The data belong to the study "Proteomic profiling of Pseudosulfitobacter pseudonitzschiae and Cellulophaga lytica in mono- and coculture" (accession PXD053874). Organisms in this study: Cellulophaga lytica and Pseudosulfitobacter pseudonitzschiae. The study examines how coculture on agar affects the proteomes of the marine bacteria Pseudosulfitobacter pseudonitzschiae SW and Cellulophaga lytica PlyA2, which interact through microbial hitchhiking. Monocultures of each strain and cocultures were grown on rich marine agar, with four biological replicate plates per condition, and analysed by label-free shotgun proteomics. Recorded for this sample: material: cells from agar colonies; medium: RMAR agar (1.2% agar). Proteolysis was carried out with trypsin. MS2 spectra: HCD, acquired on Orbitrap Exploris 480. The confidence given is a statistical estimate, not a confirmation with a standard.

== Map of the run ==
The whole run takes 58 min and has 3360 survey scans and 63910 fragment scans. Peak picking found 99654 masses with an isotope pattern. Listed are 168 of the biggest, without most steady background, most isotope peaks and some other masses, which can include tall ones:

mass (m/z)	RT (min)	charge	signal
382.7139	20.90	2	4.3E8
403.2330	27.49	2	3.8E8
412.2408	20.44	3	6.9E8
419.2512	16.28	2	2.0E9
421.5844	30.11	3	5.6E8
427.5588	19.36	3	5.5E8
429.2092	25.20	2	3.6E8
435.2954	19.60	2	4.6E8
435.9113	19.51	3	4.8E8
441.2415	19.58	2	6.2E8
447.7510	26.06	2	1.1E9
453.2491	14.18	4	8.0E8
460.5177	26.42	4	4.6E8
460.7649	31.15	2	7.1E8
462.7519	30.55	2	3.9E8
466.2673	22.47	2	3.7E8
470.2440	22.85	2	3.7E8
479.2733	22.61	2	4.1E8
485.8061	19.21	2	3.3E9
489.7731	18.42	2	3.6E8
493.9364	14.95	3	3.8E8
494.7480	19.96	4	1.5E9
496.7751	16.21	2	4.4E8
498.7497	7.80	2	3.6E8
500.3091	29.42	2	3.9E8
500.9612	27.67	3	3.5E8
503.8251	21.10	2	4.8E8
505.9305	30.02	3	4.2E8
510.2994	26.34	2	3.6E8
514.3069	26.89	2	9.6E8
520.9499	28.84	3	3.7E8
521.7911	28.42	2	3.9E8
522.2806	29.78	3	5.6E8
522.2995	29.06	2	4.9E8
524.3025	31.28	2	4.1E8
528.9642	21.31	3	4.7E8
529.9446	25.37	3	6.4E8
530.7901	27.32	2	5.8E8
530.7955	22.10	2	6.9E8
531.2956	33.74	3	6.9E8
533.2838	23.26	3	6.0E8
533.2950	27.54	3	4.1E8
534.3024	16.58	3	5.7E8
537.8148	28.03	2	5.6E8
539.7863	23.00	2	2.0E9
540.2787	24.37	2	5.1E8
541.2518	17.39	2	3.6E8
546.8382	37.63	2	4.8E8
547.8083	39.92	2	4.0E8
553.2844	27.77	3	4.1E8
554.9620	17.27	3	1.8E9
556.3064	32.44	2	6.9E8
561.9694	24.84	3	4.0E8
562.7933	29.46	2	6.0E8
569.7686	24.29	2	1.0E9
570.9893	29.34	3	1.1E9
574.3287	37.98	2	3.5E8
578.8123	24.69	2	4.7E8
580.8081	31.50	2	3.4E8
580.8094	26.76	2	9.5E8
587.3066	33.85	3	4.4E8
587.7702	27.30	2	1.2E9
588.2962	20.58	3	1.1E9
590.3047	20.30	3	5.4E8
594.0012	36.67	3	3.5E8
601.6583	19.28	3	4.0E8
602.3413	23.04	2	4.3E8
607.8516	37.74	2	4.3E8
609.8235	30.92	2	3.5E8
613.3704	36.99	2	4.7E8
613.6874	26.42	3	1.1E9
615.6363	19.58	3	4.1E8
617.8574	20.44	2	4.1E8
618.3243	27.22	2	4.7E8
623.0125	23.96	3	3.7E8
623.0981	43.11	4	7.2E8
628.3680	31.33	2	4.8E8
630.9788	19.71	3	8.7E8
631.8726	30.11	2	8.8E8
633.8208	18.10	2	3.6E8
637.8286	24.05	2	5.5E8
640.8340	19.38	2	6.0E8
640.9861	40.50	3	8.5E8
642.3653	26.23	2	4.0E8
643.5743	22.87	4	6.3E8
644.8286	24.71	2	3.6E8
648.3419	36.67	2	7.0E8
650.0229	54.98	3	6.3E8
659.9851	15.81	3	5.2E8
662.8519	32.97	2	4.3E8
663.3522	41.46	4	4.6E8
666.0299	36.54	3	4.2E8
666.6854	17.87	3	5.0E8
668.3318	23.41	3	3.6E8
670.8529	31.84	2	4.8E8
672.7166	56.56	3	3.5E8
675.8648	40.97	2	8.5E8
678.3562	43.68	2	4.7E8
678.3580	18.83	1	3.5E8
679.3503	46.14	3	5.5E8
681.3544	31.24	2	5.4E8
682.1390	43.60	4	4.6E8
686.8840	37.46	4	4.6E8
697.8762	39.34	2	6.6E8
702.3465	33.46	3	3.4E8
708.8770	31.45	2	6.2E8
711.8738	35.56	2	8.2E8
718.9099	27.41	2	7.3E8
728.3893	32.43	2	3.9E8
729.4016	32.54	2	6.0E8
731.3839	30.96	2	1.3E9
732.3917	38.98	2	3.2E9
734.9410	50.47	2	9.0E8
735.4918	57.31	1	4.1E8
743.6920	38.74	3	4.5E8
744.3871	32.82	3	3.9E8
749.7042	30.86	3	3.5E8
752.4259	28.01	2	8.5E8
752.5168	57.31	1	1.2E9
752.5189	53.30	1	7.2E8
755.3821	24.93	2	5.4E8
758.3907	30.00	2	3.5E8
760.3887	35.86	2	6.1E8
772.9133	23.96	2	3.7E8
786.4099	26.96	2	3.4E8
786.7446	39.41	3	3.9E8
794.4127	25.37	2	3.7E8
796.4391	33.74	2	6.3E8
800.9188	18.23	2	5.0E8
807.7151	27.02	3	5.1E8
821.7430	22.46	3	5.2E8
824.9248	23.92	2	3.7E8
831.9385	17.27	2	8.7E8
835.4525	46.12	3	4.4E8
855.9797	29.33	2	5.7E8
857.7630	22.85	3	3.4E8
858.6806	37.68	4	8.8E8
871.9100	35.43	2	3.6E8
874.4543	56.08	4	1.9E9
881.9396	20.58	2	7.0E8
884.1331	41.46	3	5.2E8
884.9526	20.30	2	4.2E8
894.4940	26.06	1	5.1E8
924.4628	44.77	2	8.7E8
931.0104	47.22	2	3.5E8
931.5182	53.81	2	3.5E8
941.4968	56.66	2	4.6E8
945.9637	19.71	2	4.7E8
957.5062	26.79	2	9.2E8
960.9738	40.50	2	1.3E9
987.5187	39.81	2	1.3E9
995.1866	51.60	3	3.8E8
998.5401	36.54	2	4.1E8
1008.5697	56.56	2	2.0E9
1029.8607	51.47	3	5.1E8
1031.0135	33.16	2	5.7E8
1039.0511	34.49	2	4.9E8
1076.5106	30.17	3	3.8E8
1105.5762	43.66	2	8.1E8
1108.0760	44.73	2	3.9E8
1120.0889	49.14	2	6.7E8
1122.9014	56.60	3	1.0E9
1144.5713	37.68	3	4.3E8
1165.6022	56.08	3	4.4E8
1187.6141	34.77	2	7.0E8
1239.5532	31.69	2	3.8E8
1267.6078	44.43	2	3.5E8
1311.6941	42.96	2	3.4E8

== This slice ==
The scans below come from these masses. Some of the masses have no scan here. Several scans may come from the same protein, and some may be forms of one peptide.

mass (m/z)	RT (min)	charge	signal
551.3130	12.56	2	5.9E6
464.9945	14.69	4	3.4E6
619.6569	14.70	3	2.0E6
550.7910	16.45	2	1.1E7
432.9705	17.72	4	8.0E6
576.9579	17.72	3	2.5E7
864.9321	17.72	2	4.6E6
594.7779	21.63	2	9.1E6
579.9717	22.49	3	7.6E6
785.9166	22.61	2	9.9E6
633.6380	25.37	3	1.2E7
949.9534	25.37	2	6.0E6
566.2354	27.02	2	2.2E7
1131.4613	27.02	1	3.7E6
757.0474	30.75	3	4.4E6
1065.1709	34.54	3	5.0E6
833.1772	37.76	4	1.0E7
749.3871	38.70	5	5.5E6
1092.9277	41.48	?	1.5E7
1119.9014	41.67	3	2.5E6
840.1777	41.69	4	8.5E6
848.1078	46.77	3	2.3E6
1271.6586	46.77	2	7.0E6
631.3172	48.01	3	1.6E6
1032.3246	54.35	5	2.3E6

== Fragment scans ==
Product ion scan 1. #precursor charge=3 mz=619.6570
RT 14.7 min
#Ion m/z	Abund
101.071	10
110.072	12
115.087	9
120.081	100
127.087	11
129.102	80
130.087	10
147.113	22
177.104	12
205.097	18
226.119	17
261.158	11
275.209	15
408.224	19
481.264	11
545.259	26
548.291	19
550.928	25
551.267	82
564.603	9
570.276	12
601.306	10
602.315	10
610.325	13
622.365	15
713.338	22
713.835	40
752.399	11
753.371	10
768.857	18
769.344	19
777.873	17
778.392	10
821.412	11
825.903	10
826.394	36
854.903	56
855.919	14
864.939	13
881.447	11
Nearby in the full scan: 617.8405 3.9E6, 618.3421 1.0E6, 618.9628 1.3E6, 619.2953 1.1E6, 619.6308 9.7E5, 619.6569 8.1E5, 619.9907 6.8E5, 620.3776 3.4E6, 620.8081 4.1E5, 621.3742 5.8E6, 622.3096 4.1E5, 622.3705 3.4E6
Peak assignments: {"y1 +K": 147.113, "y5": 622.365, "y14²⁺": 821.412, "y15²⁺ +S": 864.939, "b15²⁺": 855.919, "y1-H2O": 129.102, "y1-NH3": 130.087, "y6-NH3": 752.399, "Imm-Q": 101.071, "Imm-H": 110.072, "Imm-F": 120.081}
Call: KSLNEEDGSKFPHIQK 90%
From: Sulfatase (Celly_0444, F0R9F7)

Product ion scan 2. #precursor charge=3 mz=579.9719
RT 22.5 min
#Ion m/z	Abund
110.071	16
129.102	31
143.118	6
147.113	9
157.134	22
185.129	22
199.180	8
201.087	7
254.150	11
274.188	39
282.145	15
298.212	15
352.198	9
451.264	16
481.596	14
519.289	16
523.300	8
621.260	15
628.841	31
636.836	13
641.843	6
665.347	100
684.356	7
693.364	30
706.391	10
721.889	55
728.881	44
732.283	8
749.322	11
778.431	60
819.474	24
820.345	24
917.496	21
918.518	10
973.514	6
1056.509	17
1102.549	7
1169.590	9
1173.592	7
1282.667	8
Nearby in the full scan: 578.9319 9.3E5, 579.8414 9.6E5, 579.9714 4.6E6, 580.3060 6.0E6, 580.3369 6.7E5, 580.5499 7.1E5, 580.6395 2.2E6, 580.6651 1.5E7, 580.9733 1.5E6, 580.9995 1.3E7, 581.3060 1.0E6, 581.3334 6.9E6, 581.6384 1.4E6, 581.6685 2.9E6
Peak assignments: nothing assigned
Call: unknown

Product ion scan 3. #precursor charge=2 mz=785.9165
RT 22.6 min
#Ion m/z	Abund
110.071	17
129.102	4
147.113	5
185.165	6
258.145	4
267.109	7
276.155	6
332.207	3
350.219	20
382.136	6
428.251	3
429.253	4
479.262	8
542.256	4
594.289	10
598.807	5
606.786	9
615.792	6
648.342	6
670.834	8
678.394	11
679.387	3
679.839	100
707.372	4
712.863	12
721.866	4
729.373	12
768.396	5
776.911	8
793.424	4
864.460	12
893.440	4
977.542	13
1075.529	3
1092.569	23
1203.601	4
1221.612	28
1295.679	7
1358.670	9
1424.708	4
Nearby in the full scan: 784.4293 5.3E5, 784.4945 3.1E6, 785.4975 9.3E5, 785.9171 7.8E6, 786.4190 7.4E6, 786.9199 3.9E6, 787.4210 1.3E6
Peak assignments: {"y1 +K": 147.113, "y2 +E": 276.155, "y14": 1358.670, "y14²⁺": 679.839, "y15²⁺ +V": 729.373, "b4": 428.251, "b14": 1295.679, "b15 +E": 1424.708, "y1-H2O": 129.102, "y2-H2O": 258.145, "y14-H2O²⁺": 670.834, "a2": 185.165, "precursor-H2O²⁺": 776.911}
Call: IVTNMGAANPLAAAEK 45% / REGINRLTPEEEK 10% / something unlisted 45%
From: DUF1446 domain-containing protein (JQX14_07665, A0A9Q2NLJ2, Pseudosulfitobacter pseudonitzschiae), if the peptide is right

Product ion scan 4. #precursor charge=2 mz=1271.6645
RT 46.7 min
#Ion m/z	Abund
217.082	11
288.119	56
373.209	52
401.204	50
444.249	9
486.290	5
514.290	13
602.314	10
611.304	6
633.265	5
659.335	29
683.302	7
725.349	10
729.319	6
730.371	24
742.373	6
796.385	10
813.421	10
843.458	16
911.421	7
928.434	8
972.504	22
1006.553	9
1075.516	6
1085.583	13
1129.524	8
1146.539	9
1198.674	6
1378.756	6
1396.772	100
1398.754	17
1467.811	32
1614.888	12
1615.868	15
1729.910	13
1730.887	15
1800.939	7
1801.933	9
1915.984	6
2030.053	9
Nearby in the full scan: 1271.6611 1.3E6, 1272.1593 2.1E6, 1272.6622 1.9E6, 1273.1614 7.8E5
Peak assignments: {"y3 +PEK": 373.209, "y4 +A": 444.249, "y6 +GT": 602.314, "y7 +G": 659.335, "y8 +A": 730.371, "y9 +L": 843.458, "y10 +E": 972.504, "y11 +I": 1085.583, "y12 +L": 1198.674, "y14 +PT": 1396.772, "y15 +A": 1467.811, "y16 +F": 1614.888, "y17 +D": 1729.910, "y18 +A": 1800.939, "b2 +TD": 217.082, "b3 +A": 288.119, "b4 +I": 401.204, "b5 +I": 514.290, "b7 +NN": 742.373, "b8 +A": 813.421, "b9 +D": 928.434, "b10 +F": 1075.516, "b11 +A": 1146.539, "y14-H2O": 1378.756, "b6-NH3": 611.304, "b7-NH3": 725.349, "b8-NH3": 796.385, "b9-NH3": 911.421, "b11-NH3": 1129.524, "a5": 486.290, "y18 isotope": 1801.933}
Call: TDAIINNADFAPTLIELAGGTAPEK 99%
From: Sulfatase (Celly_0444, F0R9F7)

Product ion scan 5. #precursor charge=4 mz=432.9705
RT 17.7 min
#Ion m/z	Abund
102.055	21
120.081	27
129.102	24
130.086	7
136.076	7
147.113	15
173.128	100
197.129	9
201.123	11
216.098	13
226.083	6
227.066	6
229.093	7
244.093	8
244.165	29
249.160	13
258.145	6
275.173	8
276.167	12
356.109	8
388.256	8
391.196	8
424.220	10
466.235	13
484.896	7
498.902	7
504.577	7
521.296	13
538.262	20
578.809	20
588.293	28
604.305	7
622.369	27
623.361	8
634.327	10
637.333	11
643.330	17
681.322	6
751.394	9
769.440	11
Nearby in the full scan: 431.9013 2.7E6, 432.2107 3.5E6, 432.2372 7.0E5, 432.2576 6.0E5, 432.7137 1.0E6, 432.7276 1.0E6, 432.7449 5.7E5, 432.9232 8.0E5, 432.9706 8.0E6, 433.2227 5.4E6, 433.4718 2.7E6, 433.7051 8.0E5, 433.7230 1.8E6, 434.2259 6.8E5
Peak assignments: {"y1 +K": 147.113, "y2 +Q": 275.173, "y3 +I": 388.256, "y5 +PH": 622.369, "y6 +F": 769.440, "y9²⁺ +GSK": 521.296, "y10²⁺ +D": 578.809, "y11²⁺ +E": 643.330, "b2 +SL": 201.123, "y1-H2O": 129.102, "y1-NH3": 130.086, "y2-NH3": 258.145, "y11-H2O²⁺": 634.327, "a2": 173.128, "NE-CO internal": 216.098, "NE-H2O internal": 226.083, "NE internal": 244.093, "Imm-E": 102.055, "Imm-F": 120.081}
Call: SLNEEDGSKFPHIQK 99%
From: Sulfatase (Celly_0444, F0R9F7)

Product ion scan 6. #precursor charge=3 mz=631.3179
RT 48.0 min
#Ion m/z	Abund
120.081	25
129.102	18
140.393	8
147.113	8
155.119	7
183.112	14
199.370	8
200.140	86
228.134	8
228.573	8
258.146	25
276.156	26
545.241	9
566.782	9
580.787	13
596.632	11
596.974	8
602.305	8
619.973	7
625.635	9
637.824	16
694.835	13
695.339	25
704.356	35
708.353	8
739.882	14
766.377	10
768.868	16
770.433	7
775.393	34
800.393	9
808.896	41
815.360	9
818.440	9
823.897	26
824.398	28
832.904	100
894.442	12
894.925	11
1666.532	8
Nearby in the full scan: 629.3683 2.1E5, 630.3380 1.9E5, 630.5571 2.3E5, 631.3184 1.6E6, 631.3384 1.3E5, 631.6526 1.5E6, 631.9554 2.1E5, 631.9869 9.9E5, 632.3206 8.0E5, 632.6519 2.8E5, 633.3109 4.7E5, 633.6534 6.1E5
Peak assignments: nothing assigned
Call: none found

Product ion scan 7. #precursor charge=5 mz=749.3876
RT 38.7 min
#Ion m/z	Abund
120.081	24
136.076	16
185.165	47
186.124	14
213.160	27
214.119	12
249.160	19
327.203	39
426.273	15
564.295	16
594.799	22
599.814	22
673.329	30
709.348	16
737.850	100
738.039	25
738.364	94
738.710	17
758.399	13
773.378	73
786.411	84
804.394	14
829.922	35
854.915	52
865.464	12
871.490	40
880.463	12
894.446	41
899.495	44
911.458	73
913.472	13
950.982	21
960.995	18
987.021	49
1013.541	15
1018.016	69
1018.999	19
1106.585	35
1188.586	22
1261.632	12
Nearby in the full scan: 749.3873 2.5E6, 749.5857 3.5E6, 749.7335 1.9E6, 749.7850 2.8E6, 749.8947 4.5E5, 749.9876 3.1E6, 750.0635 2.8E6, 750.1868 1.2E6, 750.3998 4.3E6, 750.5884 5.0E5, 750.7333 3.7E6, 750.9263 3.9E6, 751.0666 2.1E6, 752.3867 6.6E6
Peak assignments: {"y10": 1188.586, "y10²⁺": 594.799, "y13²⁺ +GTA": 709.348, "y15²⁺ +AG": 773.378, "y16²⁺ +L": 829.922, "y17²⁺ +E": 894.446, "y18²⁺ +I": 950.982, "y21²⁺ +PTL": 1106.585, "b7": 673.329, "b8 +I": 786.411, "b9 +I": 899.495, "b10 +N": 1013.541, "b11²⁺ +N": 564.295, "b12²⁺ +A": 599.814, "Imm-F": 120.081}
Call: AGTRTDAIINNADFAPTLIELAGGTAPEKMQGHSFK 90%
From: Sulfatase (Celly_0444, F0R9F7)

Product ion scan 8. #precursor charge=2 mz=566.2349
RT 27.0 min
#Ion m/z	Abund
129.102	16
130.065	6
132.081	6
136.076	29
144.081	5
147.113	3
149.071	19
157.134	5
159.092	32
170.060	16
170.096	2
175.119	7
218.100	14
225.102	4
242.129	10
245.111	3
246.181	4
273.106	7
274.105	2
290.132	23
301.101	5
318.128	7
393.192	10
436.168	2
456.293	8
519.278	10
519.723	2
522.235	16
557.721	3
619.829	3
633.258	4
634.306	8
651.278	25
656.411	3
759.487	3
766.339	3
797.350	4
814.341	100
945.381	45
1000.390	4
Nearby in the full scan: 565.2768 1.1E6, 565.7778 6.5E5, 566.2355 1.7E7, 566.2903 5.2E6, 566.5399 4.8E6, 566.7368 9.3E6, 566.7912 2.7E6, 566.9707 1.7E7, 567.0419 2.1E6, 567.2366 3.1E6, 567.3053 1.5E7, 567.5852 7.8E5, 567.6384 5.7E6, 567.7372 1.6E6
Peak assignments: {"y1 +R": 175.119, "y3 +SM": 393.192, "y4 +E": 522.235, "y5 +E": 651.278, "y6 +Y": 814.341, "y7 +M": 945.381, "b2 +WM": 318.128, "a2": 290.132, "precursor-NH3²⁺": 557.721, "Imm-Y": 136.076, "Imm-W": 159.092}
Call: WMYEESMR 99%
From: Sulfatase (Celly_0444, F0R9F7)

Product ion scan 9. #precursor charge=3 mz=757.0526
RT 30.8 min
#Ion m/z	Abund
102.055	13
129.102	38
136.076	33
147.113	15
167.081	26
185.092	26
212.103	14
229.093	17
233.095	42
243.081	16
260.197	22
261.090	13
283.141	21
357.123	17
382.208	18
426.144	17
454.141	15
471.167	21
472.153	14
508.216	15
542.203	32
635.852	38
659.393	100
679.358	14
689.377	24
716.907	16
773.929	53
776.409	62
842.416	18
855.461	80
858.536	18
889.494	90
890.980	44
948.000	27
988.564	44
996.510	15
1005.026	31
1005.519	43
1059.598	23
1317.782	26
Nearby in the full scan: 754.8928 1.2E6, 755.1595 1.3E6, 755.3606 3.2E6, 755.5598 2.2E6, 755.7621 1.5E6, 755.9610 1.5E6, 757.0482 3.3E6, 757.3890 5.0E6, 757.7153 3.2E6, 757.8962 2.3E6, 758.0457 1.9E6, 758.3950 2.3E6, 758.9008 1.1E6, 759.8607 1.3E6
Peak assignments: {"y1 +K": 147.113, "y2 +L": 260.197, "y7": 858.536, "y11": 1317.782, "y11²⁺": 659.393, "y12²⁺ +D": 716.907, "y13²⁺ +N": 773.929, "y14²⁺ +Y": 855.461, "y15²⁺ +A": 890.980, "y16²⁺ +N": 948.000, "y17²⁺ +N": 1005.026, "b2 +EM": 261.090, "y1-H2O": 129.102, "y17-NH3²⁺": 996.510, "b2-H2O": 243.081, "b3-H2O": 357.123, "b4-H2O": 471.167, "b4-NH3": 472.153, "b5-H2O": 542.203, "a1": 102.055, "a2": 233.095, "NN internal": 229.093, "Imm-Y": 136.076, "y17²⁺ isotope": 1005.519}
Call: EMNNAYNDPAYKDIIKELK 90%
From: Sulfatase (Celly_0444, F0R9F7)
Probably mixed in: ENPNAVISGMVINR/2 at m/z 757.40, with y6 689.377, y7 776.409, y8 889.494, y9 988.564, y10 1059.598

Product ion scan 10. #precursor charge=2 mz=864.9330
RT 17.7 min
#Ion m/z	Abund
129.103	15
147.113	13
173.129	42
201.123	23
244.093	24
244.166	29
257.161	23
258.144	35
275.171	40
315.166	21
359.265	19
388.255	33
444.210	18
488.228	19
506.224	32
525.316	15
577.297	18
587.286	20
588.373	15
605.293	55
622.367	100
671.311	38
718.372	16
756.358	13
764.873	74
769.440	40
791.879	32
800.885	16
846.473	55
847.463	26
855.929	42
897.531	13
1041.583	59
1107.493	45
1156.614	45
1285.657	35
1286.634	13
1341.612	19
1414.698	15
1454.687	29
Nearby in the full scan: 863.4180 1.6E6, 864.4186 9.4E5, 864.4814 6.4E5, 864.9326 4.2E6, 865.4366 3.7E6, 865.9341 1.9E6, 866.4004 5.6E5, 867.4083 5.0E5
The same neutral mass as scan 5, in a different charge state and at about the same time. Recurring here: that scan's b2, y1, y2, y3, y5 and y6.
Peak assignments: {"y1 +K": 147.113, "y2 +Q": 275.171, "y3 +I": 388.255, "y4 +H": 525.316, "y5 +P": 622.367, "y6 +F": 769.440, "y7 +K": 897.531, "y9 +GS": 1041.583, "y10 +D": 1156.614, "y11 +E": 1285.657, "y12 +E": 1414.698, "y13²⁺ +N": 764.873, "b2 +SL": 201.123, "b3 +N": 315.166, "b4 +E": 444.210, "b10": 1107.493, "b12 +PH": 1341.612, "b12²⁺": 671.311, "b13 +I": 1454.687, "b14²⁺ +Q": 791.879, "y1-H2O": 129.103, "y2-H2O": 257.161, "y2-NH3": 258.144, "y13-NH3²⁺": 756.358, "a2": 173.129, "precursor-H2O²⁺": 855.929, "NE internal": 244.093}
Call: SLNEEDGSKFPHIQK 99%
From: Sulfatase (Celly_0444, F0R9F7)

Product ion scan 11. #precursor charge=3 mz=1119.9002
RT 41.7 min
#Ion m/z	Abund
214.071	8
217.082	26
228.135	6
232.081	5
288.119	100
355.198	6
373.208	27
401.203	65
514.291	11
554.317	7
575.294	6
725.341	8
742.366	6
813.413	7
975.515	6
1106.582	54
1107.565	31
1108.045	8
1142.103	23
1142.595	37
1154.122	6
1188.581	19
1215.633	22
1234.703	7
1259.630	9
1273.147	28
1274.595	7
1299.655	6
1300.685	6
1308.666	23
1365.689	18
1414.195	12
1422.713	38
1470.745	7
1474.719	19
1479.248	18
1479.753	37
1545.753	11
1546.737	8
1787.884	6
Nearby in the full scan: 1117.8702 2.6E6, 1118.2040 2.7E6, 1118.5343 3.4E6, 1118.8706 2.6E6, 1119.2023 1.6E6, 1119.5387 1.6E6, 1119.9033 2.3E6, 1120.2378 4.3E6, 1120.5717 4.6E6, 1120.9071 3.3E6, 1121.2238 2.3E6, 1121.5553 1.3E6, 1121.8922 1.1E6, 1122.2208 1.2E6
Relative to scan 4, this peptide measures about 815.36 Da heavier. Shared peaks include that scan's b2, b3, b4, b5, b7 and b8. Moved by the same mass: scan 4's y3 to 1188.581 (y10 here), y4 to 1259.630 (y11 here), y7 to 1474.719 (y14 here), y8 to 1545.753 (y15 here), y10 to 1787.884 (y17 here).
Peak assignments: {"y5": 575.294, "y10": 1188.581, "y11 +A": 1259.630, "y14 +GGT": 1474.719, "y15 +A": 1545.753, "y17 +EL": 1787.884, "y21²⁺": 1106.582, "y22²⁺ +A": 1142.103, "y23²⁺ +F": 1215.633, "y24²⁺ +D": 1273.147, "y25²⁺ +A": 1308.666, "y26²⁺ +N": 1365.689, "y27²⁺ +N": 1422.713, "y28²⁺ +I": 1479.248, "b2 +TD": 217.082, "b3 +A": 288.119, "b4 +I": 401.203, "b5 +I": 514.291, "b7 +NN": 742.366, "b8 +A": 813.413, "y25-H2O²⁺": 1299.655, "y27-NH3²⁺": 1414.195, "y28-NH3²⁺": 1470.745, "b7-NH3": 725.341, "a4": 373.208, "IN internal": 228.135, "PEK internal": 355.198, "PTLIE internal": 554.317, "y22²⁺ isotope": 1142.595, "y28²⁺ isotope": 1479.753}
Call: TDAIINNADFAPTLIELAGGTAPEKMQGHSFK 99%
From: Sulfatase (Celly_0444, F0R9F7)

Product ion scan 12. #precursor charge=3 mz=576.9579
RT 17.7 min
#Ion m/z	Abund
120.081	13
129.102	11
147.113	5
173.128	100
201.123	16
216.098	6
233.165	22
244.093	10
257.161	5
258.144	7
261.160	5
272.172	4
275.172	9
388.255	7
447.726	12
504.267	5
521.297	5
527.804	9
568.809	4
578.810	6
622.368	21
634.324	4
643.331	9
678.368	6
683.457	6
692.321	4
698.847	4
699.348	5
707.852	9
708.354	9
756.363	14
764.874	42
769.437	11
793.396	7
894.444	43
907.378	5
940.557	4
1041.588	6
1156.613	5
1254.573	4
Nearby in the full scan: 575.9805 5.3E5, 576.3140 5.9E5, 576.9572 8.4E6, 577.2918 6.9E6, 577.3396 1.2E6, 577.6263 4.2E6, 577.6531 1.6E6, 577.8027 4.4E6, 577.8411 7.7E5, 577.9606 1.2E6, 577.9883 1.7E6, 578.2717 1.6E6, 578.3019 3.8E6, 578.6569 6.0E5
Same neutral mass as scan 10, at another charge and at about the same time. Recurring here: that scan's y1, y2, y3, y5, y6, y9, y10 and y13²⁺.
Peak assignments: {"y1 +K": 147.113, "y2 +Q": 275.172, "y3 +I": 388.255, "y5 +PH": 622.368, "y6 +F": 769.437, "y9 +GSK": 1041.588, "y9²⁺": 521.297, "y10 +D": 1156.613, "y10²⁺": 578.810, "y11²⁺ +E": 643.331, "y12²⁺ +E": 707.852, "y13²⁺ +N": 764.874, "b2 +SL": 201.123, "y1-H2O": 129.102, "y2-H2O": 257.161, "y2-NH3": 258.144, "y11-H2O²⁺": 634.324, "y12-H2O²⁺": 698.847, "y13-NH3²⁺": 756.363, "a2": 173.128, "NE-CO internal": 216.098, "NE internal": 244.093, "Imm-F": 120.081, "y12-H2O²⁺ isotope": 699.348, "y12²⁺ isotope": 708.354}
Call: SLNEEDGSKFPHIQK 99%
From: Sulfatase (Celly_0444, F0R9F7)

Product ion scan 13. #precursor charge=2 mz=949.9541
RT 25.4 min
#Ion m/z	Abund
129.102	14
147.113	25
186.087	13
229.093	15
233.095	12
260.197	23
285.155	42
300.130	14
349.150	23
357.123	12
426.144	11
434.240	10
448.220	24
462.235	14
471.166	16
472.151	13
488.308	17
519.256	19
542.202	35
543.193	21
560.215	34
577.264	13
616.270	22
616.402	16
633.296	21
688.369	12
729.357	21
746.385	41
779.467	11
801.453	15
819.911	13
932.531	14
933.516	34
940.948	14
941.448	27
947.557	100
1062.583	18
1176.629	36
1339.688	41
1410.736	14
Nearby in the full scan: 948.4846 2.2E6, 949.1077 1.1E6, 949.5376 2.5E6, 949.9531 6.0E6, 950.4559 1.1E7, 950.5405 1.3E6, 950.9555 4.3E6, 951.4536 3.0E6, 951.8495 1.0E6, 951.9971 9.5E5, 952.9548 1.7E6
Compared with scan 9, the neutral mass is about 370.24 Da lighter. The peaks in common include scan 9's y1 and y2. Moved by the same mass, divided by the ion's charge: that scan's y11 to 947.557 (y8 here), y17²⁺ to 819.911 (y14²⁺ here).
Peak assignments: {"y1 +K": 147.113, "y2 +I": 260.197, "y4 +DI": 488.308, "y5 +K": 616.402, "y6 +Y": 779.467, "y8 +PA": 947.557, "y9 +D": 1062.583, "y10 +N": 1176.629, "y11 +Y": 1339.688, "y12 +A": 1410.736, "y14²⁺ +NN": 819.911, "b5": 560.215, "y1-H2O": 129.102, "b3-H2O": 357.123, "b4-H2O": 471.166, "b4-NH3": 472.151, "b5-H2O": 542.202, "b5-NH3": 543.193, "a2": 233.095, "precursor-H2O²⁺": 940.948, "precursor-NH3²⁺": 941.448, "NA internal": 186.087, "NN internal": 229.093, "NNA internal": 300.130, "NAY internal": 349.150, "PAYKDI internal": 688.369}
Call: EMNNAYNDPAYKDIIK 99%
From: Sulfatase (Celly_0444, F0R9F7)

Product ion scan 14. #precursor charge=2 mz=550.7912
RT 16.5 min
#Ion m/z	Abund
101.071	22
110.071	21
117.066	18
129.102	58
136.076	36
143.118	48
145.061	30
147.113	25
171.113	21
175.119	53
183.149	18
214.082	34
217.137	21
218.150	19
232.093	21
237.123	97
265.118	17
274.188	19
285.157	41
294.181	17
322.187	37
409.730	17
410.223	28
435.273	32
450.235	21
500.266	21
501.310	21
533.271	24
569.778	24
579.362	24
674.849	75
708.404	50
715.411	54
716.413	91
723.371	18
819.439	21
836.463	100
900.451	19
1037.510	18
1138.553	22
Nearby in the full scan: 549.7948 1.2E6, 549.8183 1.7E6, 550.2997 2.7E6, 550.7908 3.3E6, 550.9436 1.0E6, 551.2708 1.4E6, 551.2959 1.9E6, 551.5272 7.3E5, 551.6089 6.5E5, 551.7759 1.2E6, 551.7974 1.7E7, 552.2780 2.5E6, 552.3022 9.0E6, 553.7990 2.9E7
Peak assignments: {"y1 +R": 175.119, "y4 +YLK": 579.362, "y5 +E": 708.404, "y6 +Q": 836.463, "y7²⁺ +Y": 500.266, "b2 +TY": 265.118, "y6-NH3": 819.439, "y6-H2O²⁺": 409.730, "y6-NH3²⁺": 410.223, "a2": 237.123, "Imm-Q": 101.071, "Imm-Y": 136.076}
Call: TYQEYLKR 99%
From: Sulfatase (Celly_0444, F0R9F7)
Probably mixed in: SGSAPITHYDAEKFK/3 at m/z 550.94, with b2 145.061, y1 147.113, b3 232.093, y2 294.181, y7 900.451, y8 1037.510, y9 1138.553

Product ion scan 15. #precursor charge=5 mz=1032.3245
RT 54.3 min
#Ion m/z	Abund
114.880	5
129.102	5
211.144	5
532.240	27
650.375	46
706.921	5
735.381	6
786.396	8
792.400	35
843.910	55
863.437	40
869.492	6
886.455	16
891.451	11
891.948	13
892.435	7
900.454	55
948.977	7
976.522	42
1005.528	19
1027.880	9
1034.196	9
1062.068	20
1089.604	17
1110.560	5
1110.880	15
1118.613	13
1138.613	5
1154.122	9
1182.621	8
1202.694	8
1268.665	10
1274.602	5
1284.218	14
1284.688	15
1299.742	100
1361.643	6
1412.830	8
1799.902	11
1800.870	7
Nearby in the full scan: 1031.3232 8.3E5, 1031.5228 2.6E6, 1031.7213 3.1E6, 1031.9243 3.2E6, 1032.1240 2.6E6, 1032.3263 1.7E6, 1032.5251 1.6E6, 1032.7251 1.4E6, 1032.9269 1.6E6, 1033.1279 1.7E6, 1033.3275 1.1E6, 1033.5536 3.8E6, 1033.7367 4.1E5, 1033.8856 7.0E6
Peak assignments: nothing assigned
Call: no reliable match

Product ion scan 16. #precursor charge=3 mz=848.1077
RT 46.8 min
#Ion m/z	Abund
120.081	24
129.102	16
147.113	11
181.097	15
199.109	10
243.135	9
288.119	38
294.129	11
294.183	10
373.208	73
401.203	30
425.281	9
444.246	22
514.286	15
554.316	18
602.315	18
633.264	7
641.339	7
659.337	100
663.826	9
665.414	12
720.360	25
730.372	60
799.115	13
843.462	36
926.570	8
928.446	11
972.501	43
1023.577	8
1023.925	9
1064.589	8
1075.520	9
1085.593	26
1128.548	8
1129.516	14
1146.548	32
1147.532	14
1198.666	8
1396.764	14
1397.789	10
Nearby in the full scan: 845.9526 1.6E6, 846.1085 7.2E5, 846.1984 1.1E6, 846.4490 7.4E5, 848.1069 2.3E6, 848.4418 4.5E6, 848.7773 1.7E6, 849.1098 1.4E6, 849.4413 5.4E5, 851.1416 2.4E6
Same neutral mass as scan 4, at another charge and at about the same time. Shared peaks include scan 4's y6, y7, y8, y9, y10, y11, y12 and y14.
Peak assignments: {"y1 +K": 147.113, "y3 +PE": 373.208, "y4 +A": 444.246, "y6 +GT": 602.315, "y7 +G": 659.337, "y8 +A": 730.372, "y9 +L": 843.462, "y10 +E": 972.501, "y11 +I": 1085.593, "y12 +L": 1198.666, "y14 +PT": 1396.764, "b3 +TDA": 288.119, "b4 +I": 401.203, "b5 +I": 514.286, "b9": 928.446, "b10 +F": 1075.520, "b11 +A": 1146.548, "y1-H2O": 129.102, "b11-H2O": 1128.548, "b11-NH3": 1129.516, "PT-H2O internal": 181.097, "PT internal": 199.109, "IE internal": 243.135, "PTLIE internal": 554.316, "Imm-F": 120.081}
Call: TDAIINNADFAPTLIELAGGTAPEK 99%
From: Sulfatase (Celly_0444, F0R9F7)

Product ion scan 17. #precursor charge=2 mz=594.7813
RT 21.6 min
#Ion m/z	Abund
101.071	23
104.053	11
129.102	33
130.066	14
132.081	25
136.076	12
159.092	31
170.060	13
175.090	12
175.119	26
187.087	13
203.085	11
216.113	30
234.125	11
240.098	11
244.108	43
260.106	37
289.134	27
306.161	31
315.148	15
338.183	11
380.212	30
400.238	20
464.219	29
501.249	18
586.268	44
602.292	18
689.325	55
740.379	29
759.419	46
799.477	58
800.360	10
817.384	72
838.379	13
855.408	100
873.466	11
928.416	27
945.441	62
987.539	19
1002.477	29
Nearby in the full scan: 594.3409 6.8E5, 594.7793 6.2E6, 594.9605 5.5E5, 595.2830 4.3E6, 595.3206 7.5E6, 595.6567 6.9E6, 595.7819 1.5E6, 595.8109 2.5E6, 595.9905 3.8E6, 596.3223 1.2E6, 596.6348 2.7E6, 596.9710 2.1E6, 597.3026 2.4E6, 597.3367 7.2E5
Peak assignments: {"y1 +R": 175.119, "y2 +Y": 338.183, "y3 +Y": 501.249, "y4 +T": 602.292, "y5 +S": 689.325, "y6 +Q": 817.384, "y7 +Q": 945.441, "b2 +GW": 244.108, "y6-NH3": 800.360, "y7-NH3": 928.416, "y7-H2O²⁺": 464.219, "a2": 216.113, "precursor-NH3²⁺": 586.268, "Imm-Q": 101.071, "Imm-Y": 136.076, "Imm-W": 159.092}
Call: GWQQSTYYR 90%
From: Sulfatase (Celly_0444, F0R9F7)

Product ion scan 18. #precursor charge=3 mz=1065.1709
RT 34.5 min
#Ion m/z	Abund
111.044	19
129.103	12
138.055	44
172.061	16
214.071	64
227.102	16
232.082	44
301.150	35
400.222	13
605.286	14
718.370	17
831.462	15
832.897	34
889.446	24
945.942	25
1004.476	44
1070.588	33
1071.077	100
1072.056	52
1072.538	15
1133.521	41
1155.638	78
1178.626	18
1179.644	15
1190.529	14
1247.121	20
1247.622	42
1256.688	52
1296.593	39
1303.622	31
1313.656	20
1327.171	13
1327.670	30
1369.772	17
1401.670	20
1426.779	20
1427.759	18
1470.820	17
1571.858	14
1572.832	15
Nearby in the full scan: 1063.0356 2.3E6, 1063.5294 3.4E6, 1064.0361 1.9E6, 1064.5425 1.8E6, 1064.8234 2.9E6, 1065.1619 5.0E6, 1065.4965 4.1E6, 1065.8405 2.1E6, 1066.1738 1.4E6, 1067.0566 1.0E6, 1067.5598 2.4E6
Peak assignments: {"y9": 889.446, "y10 +N[Deamidated]": 1004.476, "y11 +E": 1133.521, "y12 +Y": 1296.593, "y16²⁺": 832.897, "y18²⁺ +PE": 945.942, "b9": 1190.529, "b10 +I": 1303.622}
Call: YKDYLENTYIPEPASLYEN[Deamidated]GNNGSIATR 85% / something unlisted 15%
From: Sulfatase (Celly_0444, F0R9F7)

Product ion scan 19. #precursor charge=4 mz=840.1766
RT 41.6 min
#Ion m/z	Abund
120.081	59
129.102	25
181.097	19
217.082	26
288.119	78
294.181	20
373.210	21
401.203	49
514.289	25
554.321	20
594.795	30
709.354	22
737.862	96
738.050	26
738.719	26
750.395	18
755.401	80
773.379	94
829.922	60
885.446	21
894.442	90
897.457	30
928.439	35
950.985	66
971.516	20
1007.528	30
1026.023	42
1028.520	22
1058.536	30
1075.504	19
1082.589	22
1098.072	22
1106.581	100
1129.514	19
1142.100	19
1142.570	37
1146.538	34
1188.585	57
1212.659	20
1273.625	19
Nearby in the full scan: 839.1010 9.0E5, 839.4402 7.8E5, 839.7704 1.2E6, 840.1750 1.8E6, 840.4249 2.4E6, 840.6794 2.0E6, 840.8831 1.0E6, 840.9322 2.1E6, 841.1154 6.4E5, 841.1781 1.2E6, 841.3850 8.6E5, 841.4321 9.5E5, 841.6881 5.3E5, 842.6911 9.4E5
Same neutral mass as scan 11, at another charge and at about the same time. Recurring here: that scan's b2, b3, b4, b5, y10, y21²⁺ and y22²⁺.
Peak assignments: {"y2 +FK": 294.181, "y10": 1188.585, "y10²⁺": 594.795, "y13²⁺ +GTA": 709.354, "y14²⁺ +G": 737.862, "y15²⁺ +A": 773.379, "y16²⁺ +L": 829.922, "y17²⁺ +E": 894.442, "y18²⁺ +I": 950.985, "y19²⁺ +L": 1007.528, "y21²⁺ +PT": 1106.581, "y21³⁺": 738.050, "y22²⁺ +A": 1142.100, "b2 +TD": 217.082, "b3 +A": 288.119, "b4 +I": 401.203, "b5 +I": 514.289, "b9": 928.439, "b10 +F": 1075.504, "b11 +A": 1146.538, "y1-H2O": 129.102, "y17-H2O²⁺": 885.446, "y21-NH3²⁺": 1098.072, "b11-NH3": 1129.514, "a4": 373.210, "PTLIE internal": 554.321, "Imm-F": 120.081}
Call: TDAIINNADFAPTLIELAGGTAPEKMQGHSFK 99%
From: Sulfatase (Celly_0444, F0R9F7)

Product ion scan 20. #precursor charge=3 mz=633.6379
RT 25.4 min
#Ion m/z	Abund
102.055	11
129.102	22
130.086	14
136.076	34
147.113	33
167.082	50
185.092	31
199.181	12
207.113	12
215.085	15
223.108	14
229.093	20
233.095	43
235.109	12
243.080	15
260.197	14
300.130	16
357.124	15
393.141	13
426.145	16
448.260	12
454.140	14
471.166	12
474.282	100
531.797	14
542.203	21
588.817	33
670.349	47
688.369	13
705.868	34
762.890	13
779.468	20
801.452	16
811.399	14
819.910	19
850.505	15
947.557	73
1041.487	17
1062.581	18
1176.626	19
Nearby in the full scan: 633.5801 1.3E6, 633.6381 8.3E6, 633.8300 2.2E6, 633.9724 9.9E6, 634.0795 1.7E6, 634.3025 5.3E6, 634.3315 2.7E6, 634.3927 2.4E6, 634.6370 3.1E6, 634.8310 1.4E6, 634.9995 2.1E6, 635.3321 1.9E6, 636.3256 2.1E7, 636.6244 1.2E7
The same neutral mass as scan 13, in a different charge state and at about the same time. The peaks in common include that scan's y1, y2, y6, y8, y9, y10 and y14²⁺.
Peak assignments: {"y1 +K": 147.113, "y2 +I": 260.197, "y6": 779.468, "y7 +A": 850.505, "y8 +P": 947.557, "y8²⁺": 474.282, "y9 +D": 1062.581, "y9²⁺": 531.797, "y10 +N": 1176.626, "y10²⁺": 588.817, "y11²⁺ +Y": 670.349, "y12²⁺ +A": 705.868, "y13²⁺ +N": 762.890, "y14²⁺ +N": 819.910, "y1-H2O": 129.102, "y1-NH3": 130.086, "y14-NH3²⁺": 811.399, "b2-H2O": 243.080, "b3-H2O": 357.124, "b4-H2O": 471.166, "b5-H2O": 542.203, "a1": 102.055, "a2": 233.095, "AY-CO internal": 207.113, "NN internal": 229.093, "AY internal": 235.109, "NNA internal": 300.130, "YND internal": 393.141, "PAYKDI internal": 688.369, "Imm-Y": 136.076}
Call: EMNNAYNDPAYKDIIK 99%
From: Sulfatase (Celly_0444, F0R9F7)

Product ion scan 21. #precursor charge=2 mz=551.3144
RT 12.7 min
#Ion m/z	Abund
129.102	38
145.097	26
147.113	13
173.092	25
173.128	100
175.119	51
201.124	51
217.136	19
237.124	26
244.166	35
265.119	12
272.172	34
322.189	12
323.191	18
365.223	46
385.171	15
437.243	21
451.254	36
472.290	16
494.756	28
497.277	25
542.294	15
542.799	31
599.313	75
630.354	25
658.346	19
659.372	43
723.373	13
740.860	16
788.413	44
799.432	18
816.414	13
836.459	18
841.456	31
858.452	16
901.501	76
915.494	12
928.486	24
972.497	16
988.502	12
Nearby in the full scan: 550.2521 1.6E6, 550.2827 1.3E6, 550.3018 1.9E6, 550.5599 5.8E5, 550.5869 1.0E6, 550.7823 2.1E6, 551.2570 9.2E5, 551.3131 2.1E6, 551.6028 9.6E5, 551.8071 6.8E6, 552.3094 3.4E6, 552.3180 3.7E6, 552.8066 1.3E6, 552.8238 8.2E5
Peak assignments: {"y1 +K": 147.113, "y2 +P": 244.166, "y6": 659.372, "y7 +E": 788.413, "y8 +L": 901.501, "y8²⁺": 451.254, "b2 +SI": 201.124, "b8": 858.452, "y1-H2O": 129.102, "a2": 173.128, "precursor-NH3²⁺": 542.799}
Call: SILETGKEPK 99%
From: Sulfatase (Celly_0444, F0R9F7)

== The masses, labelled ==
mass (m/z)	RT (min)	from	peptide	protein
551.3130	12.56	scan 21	SILETGKEPK	Sulfatase (F0R9F7)
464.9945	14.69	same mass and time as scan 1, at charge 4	KSLNEEDGSKFPHIQK	Sulfatase (F0R9F7)
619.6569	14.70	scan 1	KSLNEEDGSKFPHIQK	Sulfatase (F0R9F7)
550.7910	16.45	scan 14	TYQEYLKR	Sulfatase (F0R9F7)
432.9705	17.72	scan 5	SLNEEDGSKFPHIQK	Sulfatase (F0R9F7)
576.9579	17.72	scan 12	SLNEEDGSKFPHIQK	Sulfatase (F0R9F7)
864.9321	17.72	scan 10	SLNEEDGSKFPHIQK	Sulfatase (F0R9F7)
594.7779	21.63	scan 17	GWQQSTYYR	Sulfatase (F0R9F7)
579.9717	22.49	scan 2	not assigned	-
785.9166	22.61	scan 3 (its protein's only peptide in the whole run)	IVTNMGAANPLAAAEK (only a guess)	DUF1446 domain-containing protein (A0A9Q2NLJ2), if the peptide is right (rests on one peptide)
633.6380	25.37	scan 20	EMNNAYNDPAYKDIIK	Sulfatase (F0R9F7)
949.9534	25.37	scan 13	EMNNAYNDPAYKDIIK	Sulfatase (F0R9F7)
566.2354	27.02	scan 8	WMYEESMR	Sulfatase (F0R9F7)
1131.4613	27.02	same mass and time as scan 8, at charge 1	WMYEESMR	Sulfatase (F0R9F7)
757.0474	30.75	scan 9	EMNNAYNDPAYKDIIKELK	Sulfatase (F0R9F7)
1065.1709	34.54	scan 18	YKDYLENTYIPEPASLYEN[Deamidated]GNNGSIATR	Sulfatase (F0R9F7)
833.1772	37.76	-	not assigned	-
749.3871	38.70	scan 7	AGTRTDAIINNADFAPTLIELAGGTAPEKMQGHSFK	Sulfatase (F0R9F7)
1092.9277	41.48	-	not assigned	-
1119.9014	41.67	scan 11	TDAIINNADFAPTLIELAGGTAPEKMQGHSFK	Sulfatase (F0R9F7)
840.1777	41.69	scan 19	TDAIINNADFAPTLIELAGGTAPEKMQGHSFK	Sulfatase (F0R9F7)
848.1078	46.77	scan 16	TDAIINNADFAPTLIELAGGTAPEK	Sulfatase (F0R9F7)
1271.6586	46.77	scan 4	TDAIINNADFAPTLIELAGGTAPEK	Sulfatase (F0R9F7)
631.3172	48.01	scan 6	not assigned	-
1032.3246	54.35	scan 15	not assigned	-

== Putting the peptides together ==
- Scans 1, 4, 5, 7, 8, 9, 10, 11, 12, 13, 14, 16, 17, 18, 19, 20 and 21: 12 peptides of Sulfatase (Celly_0444, F0R9F7). These scans cover residues 217-244, 302-309, 359-366, 379-433, 503-521 and 529-544 of its 552 residues.